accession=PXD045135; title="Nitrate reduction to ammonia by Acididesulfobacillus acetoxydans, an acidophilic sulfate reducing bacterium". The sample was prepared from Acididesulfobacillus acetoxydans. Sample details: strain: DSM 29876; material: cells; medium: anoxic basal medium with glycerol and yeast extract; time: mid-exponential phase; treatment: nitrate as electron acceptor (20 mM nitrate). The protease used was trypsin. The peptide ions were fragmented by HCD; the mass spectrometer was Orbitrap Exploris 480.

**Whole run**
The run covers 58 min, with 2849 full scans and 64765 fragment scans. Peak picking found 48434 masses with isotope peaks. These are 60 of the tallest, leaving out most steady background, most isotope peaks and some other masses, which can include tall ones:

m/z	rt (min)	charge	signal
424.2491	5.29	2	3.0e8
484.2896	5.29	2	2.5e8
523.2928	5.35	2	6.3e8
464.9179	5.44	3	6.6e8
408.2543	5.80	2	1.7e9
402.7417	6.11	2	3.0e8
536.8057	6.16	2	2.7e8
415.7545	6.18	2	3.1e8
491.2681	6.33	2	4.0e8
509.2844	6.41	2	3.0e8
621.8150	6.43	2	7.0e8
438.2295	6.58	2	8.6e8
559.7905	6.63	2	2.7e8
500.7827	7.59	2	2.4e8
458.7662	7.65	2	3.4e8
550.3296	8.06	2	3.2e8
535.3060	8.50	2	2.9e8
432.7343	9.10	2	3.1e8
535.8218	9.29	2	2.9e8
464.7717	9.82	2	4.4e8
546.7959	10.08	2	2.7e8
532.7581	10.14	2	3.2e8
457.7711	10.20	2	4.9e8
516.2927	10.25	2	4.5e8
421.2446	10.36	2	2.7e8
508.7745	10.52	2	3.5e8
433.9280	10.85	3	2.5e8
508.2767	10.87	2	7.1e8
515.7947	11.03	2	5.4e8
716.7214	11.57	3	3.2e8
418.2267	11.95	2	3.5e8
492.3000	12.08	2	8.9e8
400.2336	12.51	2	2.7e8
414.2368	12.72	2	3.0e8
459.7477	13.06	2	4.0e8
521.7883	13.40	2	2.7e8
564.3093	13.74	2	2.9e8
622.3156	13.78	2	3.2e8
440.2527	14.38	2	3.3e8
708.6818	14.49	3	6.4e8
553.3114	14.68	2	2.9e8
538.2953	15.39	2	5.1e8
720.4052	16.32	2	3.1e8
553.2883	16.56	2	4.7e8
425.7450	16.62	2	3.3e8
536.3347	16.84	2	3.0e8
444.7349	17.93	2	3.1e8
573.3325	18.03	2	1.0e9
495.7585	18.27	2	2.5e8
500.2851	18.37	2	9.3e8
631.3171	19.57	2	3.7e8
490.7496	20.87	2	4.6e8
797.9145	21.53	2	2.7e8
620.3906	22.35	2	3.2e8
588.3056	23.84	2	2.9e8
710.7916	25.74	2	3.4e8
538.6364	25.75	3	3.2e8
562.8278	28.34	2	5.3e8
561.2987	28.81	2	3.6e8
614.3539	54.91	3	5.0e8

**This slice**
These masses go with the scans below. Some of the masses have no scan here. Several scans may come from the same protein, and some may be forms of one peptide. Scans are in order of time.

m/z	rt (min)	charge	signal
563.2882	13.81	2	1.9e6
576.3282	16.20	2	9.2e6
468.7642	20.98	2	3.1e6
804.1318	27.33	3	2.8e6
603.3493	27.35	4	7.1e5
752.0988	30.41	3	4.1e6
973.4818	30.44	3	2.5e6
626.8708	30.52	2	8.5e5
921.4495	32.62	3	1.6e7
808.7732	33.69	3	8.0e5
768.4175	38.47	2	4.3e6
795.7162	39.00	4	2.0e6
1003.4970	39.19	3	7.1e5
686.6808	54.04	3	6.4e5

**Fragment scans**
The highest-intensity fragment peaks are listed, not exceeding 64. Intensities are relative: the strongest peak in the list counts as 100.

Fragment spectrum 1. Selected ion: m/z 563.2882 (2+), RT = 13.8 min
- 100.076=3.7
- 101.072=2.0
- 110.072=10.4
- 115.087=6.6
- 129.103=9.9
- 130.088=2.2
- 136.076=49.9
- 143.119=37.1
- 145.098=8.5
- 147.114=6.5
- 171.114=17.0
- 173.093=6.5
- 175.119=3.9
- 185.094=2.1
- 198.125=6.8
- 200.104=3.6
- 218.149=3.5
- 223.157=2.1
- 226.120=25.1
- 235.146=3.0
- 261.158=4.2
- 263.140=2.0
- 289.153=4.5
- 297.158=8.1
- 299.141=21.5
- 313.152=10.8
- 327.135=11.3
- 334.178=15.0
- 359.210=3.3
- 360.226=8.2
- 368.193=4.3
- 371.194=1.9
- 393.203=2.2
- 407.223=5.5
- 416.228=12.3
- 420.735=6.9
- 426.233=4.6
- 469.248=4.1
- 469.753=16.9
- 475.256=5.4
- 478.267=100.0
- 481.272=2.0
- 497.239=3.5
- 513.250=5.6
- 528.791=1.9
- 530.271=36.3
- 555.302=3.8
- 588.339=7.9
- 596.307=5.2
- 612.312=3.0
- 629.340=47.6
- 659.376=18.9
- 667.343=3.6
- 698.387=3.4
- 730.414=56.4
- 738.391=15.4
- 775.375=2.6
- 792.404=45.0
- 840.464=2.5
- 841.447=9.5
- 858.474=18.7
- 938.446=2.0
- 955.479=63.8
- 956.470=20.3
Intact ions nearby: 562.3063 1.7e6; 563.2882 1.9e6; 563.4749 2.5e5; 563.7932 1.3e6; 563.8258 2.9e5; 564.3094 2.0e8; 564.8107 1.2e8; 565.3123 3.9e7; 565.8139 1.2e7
Peak labels: Y immonium = 136.076, a2 = 143.119, b2 = 171.114, y1 = 175.119, int PS = 185.094, int VY-CO = 235.146, int VY = 263.140, int YY-CO = 299.141, int YY = 327.135, b3 = 334.178, int VNGP = 368.193, y4 = 416.228, a4 = 469.248, b4 = 497.239, y5 = 530.271, b5 = 596.307, y6-NH3 = 612.312, y6 = 629.340, y7-NH3 = 775.375, y7 = 792.404, y8-NH3 = 938.446
Putative IDs:
1) AVYYVNGPSR (99%)

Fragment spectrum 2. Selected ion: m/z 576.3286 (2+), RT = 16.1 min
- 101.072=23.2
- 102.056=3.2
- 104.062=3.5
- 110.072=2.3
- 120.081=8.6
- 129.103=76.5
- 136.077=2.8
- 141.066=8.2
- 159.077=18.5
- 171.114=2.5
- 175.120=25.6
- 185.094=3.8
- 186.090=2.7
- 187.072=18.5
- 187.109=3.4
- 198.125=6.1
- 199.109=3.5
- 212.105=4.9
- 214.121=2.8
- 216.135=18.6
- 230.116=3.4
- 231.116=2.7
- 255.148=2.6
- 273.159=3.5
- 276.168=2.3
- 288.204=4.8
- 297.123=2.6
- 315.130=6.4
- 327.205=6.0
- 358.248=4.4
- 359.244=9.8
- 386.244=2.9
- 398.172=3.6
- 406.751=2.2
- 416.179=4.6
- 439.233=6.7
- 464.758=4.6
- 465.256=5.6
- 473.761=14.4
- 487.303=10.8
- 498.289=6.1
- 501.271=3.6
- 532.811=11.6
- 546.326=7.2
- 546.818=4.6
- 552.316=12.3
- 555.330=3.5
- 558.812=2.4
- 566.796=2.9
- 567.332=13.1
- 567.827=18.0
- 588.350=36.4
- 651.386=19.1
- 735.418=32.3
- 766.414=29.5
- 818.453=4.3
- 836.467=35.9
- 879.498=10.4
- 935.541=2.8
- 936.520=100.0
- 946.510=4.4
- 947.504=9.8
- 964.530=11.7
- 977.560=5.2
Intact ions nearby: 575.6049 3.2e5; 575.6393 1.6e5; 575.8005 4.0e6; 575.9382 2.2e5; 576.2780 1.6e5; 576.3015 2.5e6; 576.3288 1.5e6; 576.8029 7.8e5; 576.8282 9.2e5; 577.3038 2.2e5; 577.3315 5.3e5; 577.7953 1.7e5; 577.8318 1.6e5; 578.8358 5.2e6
Peak labels: Y immonium = 136.077, y1 = 175.120, b2-H2O = 198.125, b2-NH3 = 199.109, b2 = 216.135, b3-H2O = 255.148, b3 = 273.159, y2 = 276.168, a4 = 358.248, b4 = 386.244, y3 = 439.233, b5 = 501.271, y9++ = 532.811, y4 = 552.316, y5 = 651.386, y6 = 766.414, y7 = 879.498, y8 = 936.520
Putative IDs:
1) SKGLDVIYTR (99%)
Probably co-isolated: GEQTFTQAIR, 2+, precursor 575.80. Ions: b2 = 187.072, y2 = 288.204, b3 = 315.130, y3 = 359.244, b4 = 416.179, y4 = 487.303, y5 = 588.350, y6 = 735.418, y7 = 836.467, y8 = 964.530

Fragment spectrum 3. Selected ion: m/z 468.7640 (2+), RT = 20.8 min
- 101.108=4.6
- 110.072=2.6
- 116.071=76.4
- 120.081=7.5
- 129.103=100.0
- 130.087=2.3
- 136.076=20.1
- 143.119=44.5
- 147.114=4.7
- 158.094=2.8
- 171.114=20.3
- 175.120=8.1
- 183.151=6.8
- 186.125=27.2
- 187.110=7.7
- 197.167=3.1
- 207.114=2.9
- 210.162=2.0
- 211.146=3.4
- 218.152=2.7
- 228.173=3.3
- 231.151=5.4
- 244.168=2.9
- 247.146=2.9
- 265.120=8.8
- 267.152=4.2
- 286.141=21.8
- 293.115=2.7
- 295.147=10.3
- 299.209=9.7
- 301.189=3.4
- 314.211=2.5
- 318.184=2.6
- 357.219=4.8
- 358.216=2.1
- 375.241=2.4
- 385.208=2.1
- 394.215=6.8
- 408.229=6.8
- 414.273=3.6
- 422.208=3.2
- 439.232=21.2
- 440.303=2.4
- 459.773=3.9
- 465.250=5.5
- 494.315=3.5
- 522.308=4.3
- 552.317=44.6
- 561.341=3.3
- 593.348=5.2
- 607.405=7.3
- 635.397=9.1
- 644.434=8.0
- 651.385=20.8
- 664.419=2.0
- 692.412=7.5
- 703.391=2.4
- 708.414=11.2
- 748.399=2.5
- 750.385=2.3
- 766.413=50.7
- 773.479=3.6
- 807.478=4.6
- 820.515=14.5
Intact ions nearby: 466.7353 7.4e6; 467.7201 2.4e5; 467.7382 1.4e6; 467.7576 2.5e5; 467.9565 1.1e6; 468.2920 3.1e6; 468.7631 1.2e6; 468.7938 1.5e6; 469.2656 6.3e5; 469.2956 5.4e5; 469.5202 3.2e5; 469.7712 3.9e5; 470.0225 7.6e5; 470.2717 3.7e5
Against scan 2, the neutral mass is about 215.13 Da lighter. The peaks in common include scan 2's y1, y3, y4, y5 and y6. Shifted by that mass: that scan's b4 to 171.114 (b2 here), b5 to 286.141 (b3 here).
Peak labels: Y immonium = 136.076, a2 = 143.119, y1-NH3 = 158.094, b2 = 171.114, y1 = 175.120, b3 = 286.141, b4 = 385.208, y3-NH3 = 422.208, y3 = 439.232, y4 = 552.317, y5 = 651.385, y6-H2O = 748.399, y6 = 766.413
Putative IDs:
1) GLDVIYTR (99%)
Probably co-isolated: KVFFLGKP, 2+, precursor 468.29. Ions: y1 = 116.071, b2 = 228.173, y2 = 244.168, y3 = 301.189, b3 = 375.241, y4 = 414.273, b4 = 522.308, y5 = 561.341, b5 = 635.397, b6 = 692.412, y6 = 708.414, y7 = 807.478, b7 = 820.515

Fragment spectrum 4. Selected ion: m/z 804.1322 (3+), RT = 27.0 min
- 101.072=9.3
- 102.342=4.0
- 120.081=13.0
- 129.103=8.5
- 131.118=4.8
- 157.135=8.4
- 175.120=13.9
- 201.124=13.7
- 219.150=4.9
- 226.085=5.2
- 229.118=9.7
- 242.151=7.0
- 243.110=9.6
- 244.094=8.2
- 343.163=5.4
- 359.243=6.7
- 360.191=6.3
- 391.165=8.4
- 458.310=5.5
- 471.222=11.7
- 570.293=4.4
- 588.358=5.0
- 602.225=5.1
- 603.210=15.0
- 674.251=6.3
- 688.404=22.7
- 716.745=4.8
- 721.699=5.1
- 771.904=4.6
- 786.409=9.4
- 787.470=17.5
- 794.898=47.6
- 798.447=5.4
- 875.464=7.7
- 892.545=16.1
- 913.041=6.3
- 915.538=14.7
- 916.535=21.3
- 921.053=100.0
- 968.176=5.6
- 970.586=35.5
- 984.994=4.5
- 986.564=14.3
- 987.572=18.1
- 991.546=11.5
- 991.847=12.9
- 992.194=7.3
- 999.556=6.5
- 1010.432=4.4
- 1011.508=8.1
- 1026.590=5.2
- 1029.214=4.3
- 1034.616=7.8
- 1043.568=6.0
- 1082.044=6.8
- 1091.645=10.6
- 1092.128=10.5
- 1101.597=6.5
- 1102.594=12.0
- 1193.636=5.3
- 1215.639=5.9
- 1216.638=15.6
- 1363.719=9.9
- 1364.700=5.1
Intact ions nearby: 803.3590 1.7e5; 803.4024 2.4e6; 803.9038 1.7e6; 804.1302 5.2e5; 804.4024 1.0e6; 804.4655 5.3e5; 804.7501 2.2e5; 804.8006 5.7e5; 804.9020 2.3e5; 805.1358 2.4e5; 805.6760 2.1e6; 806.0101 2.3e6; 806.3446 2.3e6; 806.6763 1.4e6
Peak labels: Q immonium = 101.072, y1 = 175.120, a2 = 201.124, b2 = 229.118, b3 = 343.163, b4 = 471.222, b5 = 570.293, y15++ = 892.545, y16++ = 921.053, y17++ = 970.586, y18++ = 1034.616, y19++ = 1091.645
Putative IDs:
1) DLNQVGPAILEINRNHPLIKR (90%)
Probably co-isolated: QDFNDAQVTEVLAR, 2+, precursor 803.40. Ions: b2 = 244.094, y3 = 359.243, b3 = 391.165, y4 = 458.310, y6 = 688.404, y7 = 787.470, y9 = 986.564, y10 = 1101.597, y11 = 1215.639

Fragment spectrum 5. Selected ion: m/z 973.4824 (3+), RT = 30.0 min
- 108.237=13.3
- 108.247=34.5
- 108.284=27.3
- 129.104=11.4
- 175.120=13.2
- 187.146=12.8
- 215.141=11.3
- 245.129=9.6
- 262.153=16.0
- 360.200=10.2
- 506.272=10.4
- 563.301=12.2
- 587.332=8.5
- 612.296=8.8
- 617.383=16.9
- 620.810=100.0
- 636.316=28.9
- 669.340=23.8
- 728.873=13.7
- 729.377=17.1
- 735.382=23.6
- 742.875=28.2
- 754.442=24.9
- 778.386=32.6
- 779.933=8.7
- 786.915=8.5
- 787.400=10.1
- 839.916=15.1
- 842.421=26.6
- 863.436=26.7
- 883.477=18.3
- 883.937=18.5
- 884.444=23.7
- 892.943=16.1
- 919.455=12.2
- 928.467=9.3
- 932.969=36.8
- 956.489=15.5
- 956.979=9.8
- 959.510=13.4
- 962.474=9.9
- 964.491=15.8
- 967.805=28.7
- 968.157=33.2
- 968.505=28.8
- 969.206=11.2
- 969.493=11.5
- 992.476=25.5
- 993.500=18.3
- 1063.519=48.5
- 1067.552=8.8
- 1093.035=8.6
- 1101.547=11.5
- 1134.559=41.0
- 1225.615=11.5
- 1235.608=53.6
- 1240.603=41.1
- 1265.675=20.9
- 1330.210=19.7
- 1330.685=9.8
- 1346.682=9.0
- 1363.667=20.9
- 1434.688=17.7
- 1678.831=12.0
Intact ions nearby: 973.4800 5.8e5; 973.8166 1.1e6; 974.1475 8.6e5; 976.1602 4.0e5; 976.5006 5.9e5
Peak labels: y1 = 175.120, y4++ = 245.129, y3 = 360.200, b8++ = 506.272, b9++ = 563.301, b10-NH3++ = 612.296, b5 = 617.383, b10++ = 620.810, y5 = 636.316, b11++ = 669.340, y6 = 735.382, b12++ = 742.875, b6 = 754.442, b13++ = 778.386, y15++ = 839.916, b14++ = 842.421, y7 = 863.436, b7 = 883.477, b15-H2O++ = 883.937, b15-NH3++ = 884.444, b15++ = 892.943, b16-H2O++ = 919.455, b16++ = 928.467, prec-NH3+++ = 967.805, y8 = 992.476, y9 = 1063.519, y10 = 1134.559, y11 = 1235.608, b10 = 1240.603, y12 = 1363.667, y13 = 1434.688, y15 = 1678.831
Putative IDs:
1) RLYALHEQNDPFAQTAAEQVFENAR (99%)

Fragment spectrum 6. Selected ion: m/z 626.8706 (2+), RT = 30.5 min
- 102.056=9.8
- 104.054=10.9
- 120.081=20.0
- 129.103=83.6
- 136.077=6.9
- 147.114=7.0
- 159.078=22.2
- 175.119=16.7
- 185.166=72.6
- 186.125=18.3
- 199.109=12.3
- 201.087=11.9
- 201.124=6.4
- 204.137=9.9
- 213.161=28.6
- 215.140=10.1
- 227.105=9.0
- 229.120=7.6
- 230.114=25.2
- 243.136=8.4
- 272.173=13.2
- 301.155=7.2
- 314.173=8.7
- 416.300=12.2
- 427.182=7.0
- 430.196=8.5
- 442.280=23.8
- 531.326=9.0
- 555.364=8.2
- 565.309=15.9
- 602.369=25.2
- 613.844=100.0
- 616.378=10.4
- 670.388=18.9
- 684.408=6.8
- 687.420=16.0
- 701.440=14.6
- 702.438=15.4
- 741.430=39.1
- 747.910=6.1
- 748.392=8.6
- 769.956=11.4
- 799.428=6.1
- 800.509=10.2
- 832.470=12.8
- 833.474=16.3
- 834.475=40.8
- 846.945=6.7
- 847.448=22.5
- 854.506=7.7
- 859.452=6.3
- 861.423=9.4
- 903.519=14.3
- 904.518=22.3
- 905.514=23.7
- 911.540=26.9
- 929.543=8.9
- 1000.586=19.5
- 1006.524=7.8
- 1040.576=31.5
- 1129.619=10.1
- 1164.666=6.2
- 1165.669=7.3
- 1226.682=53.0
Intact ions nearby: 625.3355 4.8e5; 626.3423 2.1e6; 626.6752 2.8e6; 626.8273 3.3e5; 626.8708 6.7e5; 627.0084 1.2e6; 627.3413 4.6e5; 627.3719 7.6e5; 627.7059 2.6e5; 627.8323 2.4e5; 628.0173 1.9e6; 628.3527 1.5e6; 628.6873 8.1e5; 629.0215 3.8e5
Peak labels: E immonium = 102.056, y1 = 175.119, a2 = 185.166, b2 = 213.161, y4 = 442.280, y5 = 555.364, y6 = 684.408, y7 = 741.430, y8 = 854.506, y9 = 911.540, y10 = 1040.576
Putative IDs:
1) LVEGLGEIPGLR (99%)
Probably co-isolated: GKPTNSEFIAMVADKLR, 3+, precursor 626.34. Ions: b2 = 186.125, y3 = 416.300, y4 = 531.326, y5 = 602.369, y7 = 832.470, y8 = 903.519

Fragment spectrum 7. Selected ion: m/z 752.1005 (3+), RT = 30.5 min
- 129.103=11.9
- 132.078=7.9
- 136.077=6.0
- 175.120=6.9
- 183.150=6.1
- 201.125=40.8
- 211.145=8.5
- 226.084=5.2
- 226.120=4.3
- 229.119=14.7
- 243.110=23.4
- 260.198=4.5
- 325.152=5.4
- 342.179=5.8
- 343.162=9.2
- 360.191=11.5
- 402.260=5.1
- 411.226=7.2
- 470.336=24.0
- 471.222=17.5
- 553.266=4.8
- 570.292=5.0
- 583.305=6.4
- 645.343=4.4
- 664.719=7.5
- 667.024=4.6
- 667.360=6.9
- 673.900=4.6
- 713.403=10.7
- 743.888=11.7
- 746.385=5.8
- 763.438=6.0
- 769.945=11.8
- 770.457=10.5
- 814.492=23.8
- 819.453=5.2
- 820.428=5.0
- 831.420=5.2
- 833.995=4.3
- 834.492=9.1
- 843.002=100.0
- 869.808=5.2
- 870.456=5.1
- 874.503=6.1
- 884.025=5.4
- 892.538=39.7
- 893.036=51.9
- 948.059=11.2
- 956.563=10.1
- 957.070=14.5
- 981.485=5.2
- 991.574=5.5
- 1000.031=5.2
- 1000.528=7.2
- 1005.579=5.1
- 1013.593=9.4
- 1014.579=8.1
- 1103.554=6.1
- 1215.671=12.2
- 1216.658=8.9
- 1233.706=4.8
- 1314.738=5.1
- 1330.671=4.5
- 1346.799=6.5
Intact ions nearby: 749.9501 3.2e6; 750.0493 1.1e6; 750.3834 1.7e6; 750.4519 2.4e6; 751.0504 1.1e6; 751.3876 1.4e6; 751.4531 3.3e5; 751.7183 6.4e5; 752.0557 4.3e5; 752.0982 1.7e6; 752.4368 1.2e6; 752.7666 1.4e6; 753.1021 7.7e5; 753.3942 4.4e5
Compared with scan 4, the neutral mass is about 156.10 Da lighter. Recurring here: scan 4's b2, b3, b4 and b5. Shifted by that mass, divided by the ion's charge: that scan's y15++ to 814.492 (y14++ here), y16++ to 843.002 (y15++ here), y17++ to 892.538 (y16++ here), y18++ to 956.563 (y17++ here), y19++ to 1013.593 (y18++ here).
Peak labels: y1-H2O = 129.103, int PL-CO = 183.150, a2 = 201.125, int PL = 211.145, int GPA = 226.120, b2 = 229.119, int NQ = 243.110, y2 = 260.198, b3-H2O = 325.152, int NQV = 342.179, b3 = 343.162, y4 = 470.336, b4 = 471.222, b5-NH3 = 553.266, b5 = 570.292, y11++ = 673.900, y14++ = 814.492, y15-H2O++ = 833.995, y15-NH3++ = 834.492, y15++ = 843.002, y16-NH3++ = 884.025, y16++ = 892.538, y16++ isotope = 893.036, y17-NH3++ = 948.059, y17++ = 956.563, y17++ isotope = 957.070, y8 = 991.574, y18++ = 1013.593, y10 = 1233.706, y11 = 1346.799
Putative IDs:
1) DLNQVGPAILEINRNHPLIK (99%)

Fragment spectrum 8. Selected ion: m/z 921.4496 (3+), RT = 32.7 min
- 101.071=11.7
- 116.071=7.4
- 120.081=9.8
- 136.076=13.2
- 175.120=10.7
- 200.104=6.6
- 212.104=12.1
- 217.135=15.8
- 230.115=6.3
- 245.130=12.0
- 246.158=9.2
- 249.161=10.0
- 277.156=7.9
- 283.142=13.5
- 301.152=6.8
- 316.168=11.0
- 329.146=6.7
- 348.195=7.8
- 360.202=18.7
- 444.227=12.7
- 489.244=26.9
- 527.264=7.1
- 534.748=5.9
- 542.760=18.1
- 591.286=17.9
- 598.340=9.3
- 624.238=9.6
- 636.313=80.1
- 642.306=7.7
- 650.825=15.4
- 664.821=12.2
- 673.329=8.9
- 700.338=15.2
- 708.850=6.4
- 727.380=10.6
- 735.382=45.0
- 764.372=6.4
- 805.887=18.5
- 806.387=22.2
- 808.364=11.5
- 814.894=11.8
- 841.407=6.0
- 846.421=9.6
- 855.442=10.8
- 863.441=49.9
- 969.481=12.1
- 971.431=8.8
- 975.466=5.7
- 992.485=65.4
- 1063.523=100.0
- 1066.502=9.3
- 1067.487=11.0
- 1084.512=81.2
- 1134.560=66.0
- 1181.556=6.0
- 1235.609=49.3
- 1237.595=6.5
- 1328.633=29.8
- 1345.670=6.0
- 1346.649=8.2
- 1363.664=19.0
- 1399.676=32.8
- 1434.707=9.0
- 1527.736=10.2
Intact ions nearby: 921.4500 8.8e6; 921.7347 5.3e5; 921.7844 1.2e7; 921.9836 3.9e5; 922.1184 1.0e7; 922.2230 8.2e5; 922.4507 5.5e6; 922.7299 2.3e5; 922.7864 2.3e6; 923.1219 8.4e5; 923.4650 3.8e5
Relative to scan 5, this peptide measures about 156.10 Da lighter. The peaks in common include scan 5's y6, y7, y8, y9, y10, y11, y12 and y13. Moved by the same mass, divided by the ion's charge: that scan's b6 to 598.340 (b5 here), b7 to 727.380 (b6 here), b10 to 1084.512 (b9 here), b10++ to 542.760 (b9++ here), b11++ to 591.286 (b10++ here).
Peak labels: Q immonium = 101.071, F immonium = 120.081, Y immonium = 136.076, y1 = 175.120, int AQ = 200.104, int QT-H2O = 212.104, int PF-CO = 217.135, int QT = 230.115, int PF = 245.130, y2 = 246.158, a2 = 249.161, b2 = 277.156, int AQT-H2O = 283.142, int AQT = 301.152, int PFA = 316.168, int AEQ = 329.146, b3 = 348.195, y3 = 360.202, int PFAQ = 444.227, y4 = 489.244, b9++ = 542.760, b10++ = 591.286, b5 = 598.340, y5 = 636.313, b11++ = 664.821, y12-H2O++ = 673.329, b12++ = 700.338, y13-H2O++ = 708.850, b6 = 727.380, y6 = 735.382, b13++ = 764.372, b14-H2O++ = 805.887, b14-NH3++ = 806.387, b14++ = 814.894, b15-H2O++ = 841.407, y7-NH3 = 846.421, b7 = 855.442, y7 = 863.441, b8 = 969.481, y8-NH3 = 975.466, y8 = 992.485, y9 = 1063.523, b9-H2O = 1066.502, b9-NH3 = 1067.487, b9 = 1084.512, y10 = 1134.560, b10 = 1181.556, y11 = 1235.609, b11 = 1328.633, y12-NH3 = 1346.649, y12 = 1363.664, b12 = 1399.676, y13 = 1434.707, b13 = 1527.736
Putative IDs:
1) LYALHEQNDPFAQTAAEQVFENAR (99%)

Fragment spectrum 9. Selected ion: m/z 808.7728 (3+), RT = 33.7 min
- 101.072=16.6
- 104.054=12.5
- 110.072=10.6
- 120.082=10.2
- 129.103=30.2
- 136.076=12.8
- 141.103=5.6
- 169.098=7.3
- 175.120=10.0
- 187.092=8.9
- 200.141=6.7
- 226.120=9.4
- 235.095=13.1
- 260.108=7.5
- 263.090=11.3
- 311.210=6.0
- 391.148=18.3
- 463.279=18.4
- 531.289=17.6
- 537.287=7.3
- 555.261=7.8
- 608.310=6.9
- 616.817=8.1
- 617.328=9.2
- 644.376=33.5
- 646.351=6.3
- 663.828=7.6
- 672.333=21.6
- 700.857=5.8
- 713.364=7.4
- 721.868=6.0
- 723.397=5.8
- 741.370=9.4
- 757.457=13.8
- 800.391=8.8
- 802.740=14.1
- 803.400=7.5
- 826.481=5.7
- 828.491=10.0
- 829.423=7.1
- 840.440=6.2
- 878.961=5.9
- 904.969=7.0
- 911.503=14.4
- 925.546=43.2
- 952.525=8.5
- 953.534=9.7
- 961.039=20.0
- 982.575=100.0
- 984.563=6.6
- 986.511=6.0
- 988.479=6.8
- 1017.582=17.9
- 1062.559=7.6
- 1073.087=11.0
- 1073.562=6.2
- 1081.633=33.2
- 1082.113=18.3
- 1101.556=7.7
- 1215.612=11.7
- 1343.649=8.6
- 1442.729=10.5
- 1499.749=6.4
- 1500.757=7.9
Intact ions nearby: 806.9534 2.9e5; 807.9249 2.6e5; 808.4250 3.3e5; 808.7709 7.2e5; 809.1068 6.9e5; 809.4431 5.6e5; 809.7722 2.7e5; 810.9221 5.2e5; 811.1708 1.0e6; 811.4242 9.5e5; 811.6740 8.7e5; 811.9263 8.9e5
Peak labels: Q immonium = 101.072, M immonium = 104.054, int PA-CO = 141.103, int PA = 169.098, y1 = 175.120, int GPA = 226.120, a2 = 235.095, int MQ = 260.108, b2 = 263.090, b3 = 391.148, y8++ = 463.279, y4 = 531.289, b10++ = 608.310, y5 = 644.376, b11-NH3++ = 663.828, b11++ = 672.333, b12-NH3++ = 713.364, b12++ = 721.868, b13-H2O++ = 741.370, y6 = 757.457, y7 = 828.491, y16++ = 911.503, y8 = 925.546, y17-NH3++ = 952.525, y17++ = 961.039, y9 = 982.575, b8 = 988.479, y18++ = 1017.582, y19-NH3++ = 1073.087, a9 = 1073.562, y10 = 1081.633, b9 = 1101.556, b10 = 1215.612, b11 = 1343.649, b12 = 1442.729, b13 = 1499.749, b13 isotope = 1500.757
Putative IDs:
1) MMQLVNRDLNQVGPAILEINR (99%)

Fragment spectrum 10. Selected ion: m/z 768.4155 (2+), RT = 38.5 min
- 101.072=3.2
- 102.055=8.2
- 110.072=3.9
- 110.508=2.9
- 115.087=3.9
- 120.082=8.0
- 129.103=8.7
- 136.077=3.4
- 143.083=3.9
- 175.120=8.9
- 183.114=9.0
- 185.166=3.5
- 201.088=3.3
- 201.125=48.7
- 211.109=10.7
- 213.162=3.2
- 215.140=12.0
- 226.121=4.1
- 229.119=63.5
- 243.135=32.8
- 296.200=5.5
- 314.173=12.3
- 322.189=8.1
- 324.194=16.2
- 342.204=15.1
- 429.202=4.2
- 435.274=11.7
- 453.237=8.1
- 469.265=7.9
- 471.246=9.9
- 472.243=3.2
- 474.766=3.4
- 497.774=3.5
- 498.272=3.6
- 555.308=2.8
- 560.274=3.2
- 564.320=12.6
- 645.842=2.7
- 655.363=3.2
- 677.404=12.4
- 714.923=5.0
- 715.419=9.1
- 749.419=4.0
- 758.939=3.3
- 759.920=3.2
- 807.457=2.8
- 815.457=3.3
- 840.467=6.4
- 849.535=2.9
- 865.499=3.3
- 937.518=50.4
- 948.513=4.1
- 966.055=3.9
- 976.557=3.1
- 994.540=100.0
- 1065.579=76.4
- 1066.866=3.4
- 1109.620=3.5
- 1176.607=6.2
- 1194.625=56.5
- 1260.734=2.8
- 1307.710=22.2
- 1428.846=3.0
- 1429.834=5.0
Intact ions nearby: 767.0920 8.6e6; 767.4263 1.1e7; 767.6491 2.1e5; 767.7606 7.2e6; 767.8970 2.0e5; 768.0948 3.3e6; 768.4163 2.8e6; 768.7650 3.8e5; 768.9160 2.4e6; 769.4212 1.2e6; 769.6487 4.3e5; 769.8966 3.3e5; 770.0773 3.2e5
Peak labels: a1 = 102.055, F immonium = 120.082, Y immonium = 136.077, y1 = 175.120, int VI-CO = 185.166, int EA = 201.088, a2 = 201.125, b2-H2O = 211.109, int VI = 213.162, int IE-CO = 215.140, int AGP = 226.121, b2 = 229.119, int IE = 243.135, int IEA = 314.173, y2 = 322.189, b3-H2O = 324.194, b3 = 342.204, y3 = 435.274, b4-H2O = 453.237, y7++ = 469.265, b4 = 471.246, y8++ = 497.774, y8++ isotope = 498.272, y4 = 564.320, y11-NH3++ = 645.842, y5 = 677.404, y6 = 840.467, y7 = 937.518, y8 = 994.540, y9 = 1065.579, y10-H2O = 1176.607, y10 = 1194.625, y11 = 1307.710
Putative IDs:
1) EVIEAGPYLEIFR (99%)

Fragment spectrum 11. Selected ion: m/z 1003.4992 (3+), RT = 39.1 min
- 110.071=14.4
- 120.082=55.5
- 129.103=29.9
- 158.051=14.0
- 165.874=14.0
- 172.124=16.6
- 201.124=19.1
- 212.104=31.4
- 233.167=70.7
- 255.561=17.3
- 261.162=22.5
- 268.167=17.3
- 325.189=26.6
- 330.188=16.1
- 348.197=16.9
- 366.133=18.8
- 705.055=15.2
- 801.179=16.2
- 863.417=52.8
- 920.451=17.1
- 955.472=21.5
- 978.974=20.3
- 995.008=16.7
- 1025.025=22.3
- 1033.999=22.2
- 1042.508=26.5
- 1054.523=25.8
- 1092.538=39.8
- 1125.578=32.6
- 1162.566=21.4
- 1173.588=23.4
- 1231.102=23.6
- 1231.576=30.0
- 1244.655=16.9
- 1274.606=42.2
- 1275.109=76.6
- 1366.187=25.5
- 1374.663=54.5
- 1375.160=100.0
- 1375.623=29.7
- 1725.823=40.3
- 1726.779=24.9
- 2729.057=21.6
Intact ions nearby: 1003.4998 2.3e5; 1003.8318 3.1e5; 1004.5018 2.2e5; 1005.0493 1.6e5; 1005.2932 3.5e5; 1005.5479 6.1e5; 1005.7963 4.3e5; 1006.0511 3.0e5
Peak labels: F immonium = 120.082, a2 = 233.167, b2 = 261.162, b3-H2O = 330.188, b3 = 348.197, int SDY = 366.133, y8 = 955.472, y18-NH3++ = 1033.999, y18++ = 1042.508, y10 = 1125.578, b21-H2O++ = 1231.102, y22++ = 1274.606, y22++ isotope = 1275.109, y24++ = 1374.663, y24++ isotope = 1375.160
Putative IDs:
1) FISLSDYVQNMAEEQKAVYYVNGPSR (90%)

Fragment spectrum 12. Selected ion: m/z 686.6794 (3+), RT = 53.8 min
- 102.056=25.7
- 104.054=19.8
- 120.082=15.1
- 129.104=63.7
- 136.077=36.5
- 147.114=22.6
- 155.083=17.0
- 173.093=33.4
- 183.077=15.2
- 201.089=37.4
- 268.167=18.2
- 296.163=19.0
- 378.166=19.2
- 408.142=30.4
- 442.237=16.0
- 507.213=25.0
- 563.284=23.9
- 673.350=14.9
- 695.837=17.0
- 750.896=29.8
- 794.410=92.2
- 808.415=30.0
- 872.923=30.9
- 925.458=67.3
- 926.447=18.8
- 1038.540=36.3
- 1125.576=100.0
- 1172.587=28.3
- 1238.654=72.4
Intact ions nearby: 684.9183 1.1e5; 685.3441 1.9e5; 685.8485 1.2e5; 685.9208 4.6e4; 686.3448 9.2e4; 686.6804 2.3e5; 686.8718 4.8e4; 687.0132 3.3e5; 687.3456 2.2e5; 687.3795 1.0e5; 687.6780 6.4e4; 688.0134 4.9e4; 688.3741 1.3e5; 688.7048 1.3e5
Peak labels: a1 = 102.056, M immonium = 104.054, F immonium = 120.082, y1-H2O = 129.104, Y immonium = 136.077, y1 = 147.114, a2 = 173.093, b2-H2O = 183.077, b2 = 201.089, b3-H2O = 296.163, int DYV = 378.166, int EDY = 408.142, int EDYV = 507.213, y10++ = 563.284, y13++ = 750.896, y7 = 794.410, y14++ = 808.415, y15++ = 872.923, y8 = 925.458, y9 = 1038.540, y10 = 1125.576, y11 = 1238.654
Putative IDs:
1) EAIEDYVLSLMGEFEGKK (99%)

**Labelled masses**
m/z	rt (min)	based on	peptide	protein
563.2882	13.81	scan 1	AVYYVNGPSR	htpG
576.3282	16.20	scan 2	SKGLDVIYTR	htpG
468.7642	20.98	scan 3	GLDVIYTR	htpG
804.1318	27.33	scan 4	DLNQVGPAILEINRNHPLIKR	htpG
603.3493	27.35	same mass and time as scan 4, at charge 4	DLNQVGPAILEINRNHPLIKR	htpG
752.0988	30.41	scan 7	DLNQVGPAILEINRNHPLIK	htpG
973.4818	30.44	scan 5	RLYALHEQNDPFAQTAAEQVFENAR	htpG
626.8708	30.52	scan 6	LVEGLGEIPGLR	Threonylcarbamoyladenosine tRNA methylthiotransferase MtaB (A0A8S0X7Q8)
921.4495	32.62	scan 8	LYALHEQNDPFAQTAAEQVFENAR	htpG
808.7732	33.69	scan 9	MMQLVNRDLNQVGPAILEINR	htpG
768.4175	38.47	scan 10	EVIEAGPYLEIFR	htpG
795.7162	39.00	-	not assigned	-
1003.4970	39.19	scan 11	FISLSDYVQNMAEEQKAVYYVNGPSR	htpG
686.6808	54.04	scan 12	EAIEDYVLSLMGEFEGKK	htpG

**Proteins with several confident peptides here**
- Scans 1, 2, 3, 4, 5, 7, 8, 9, 10, 11 and 12: 11 peptides of Chaperone protein HtpG (htpG, A0A8S0XBU3). These scans cover residues 399-465 and 539-590 of its 615 residues.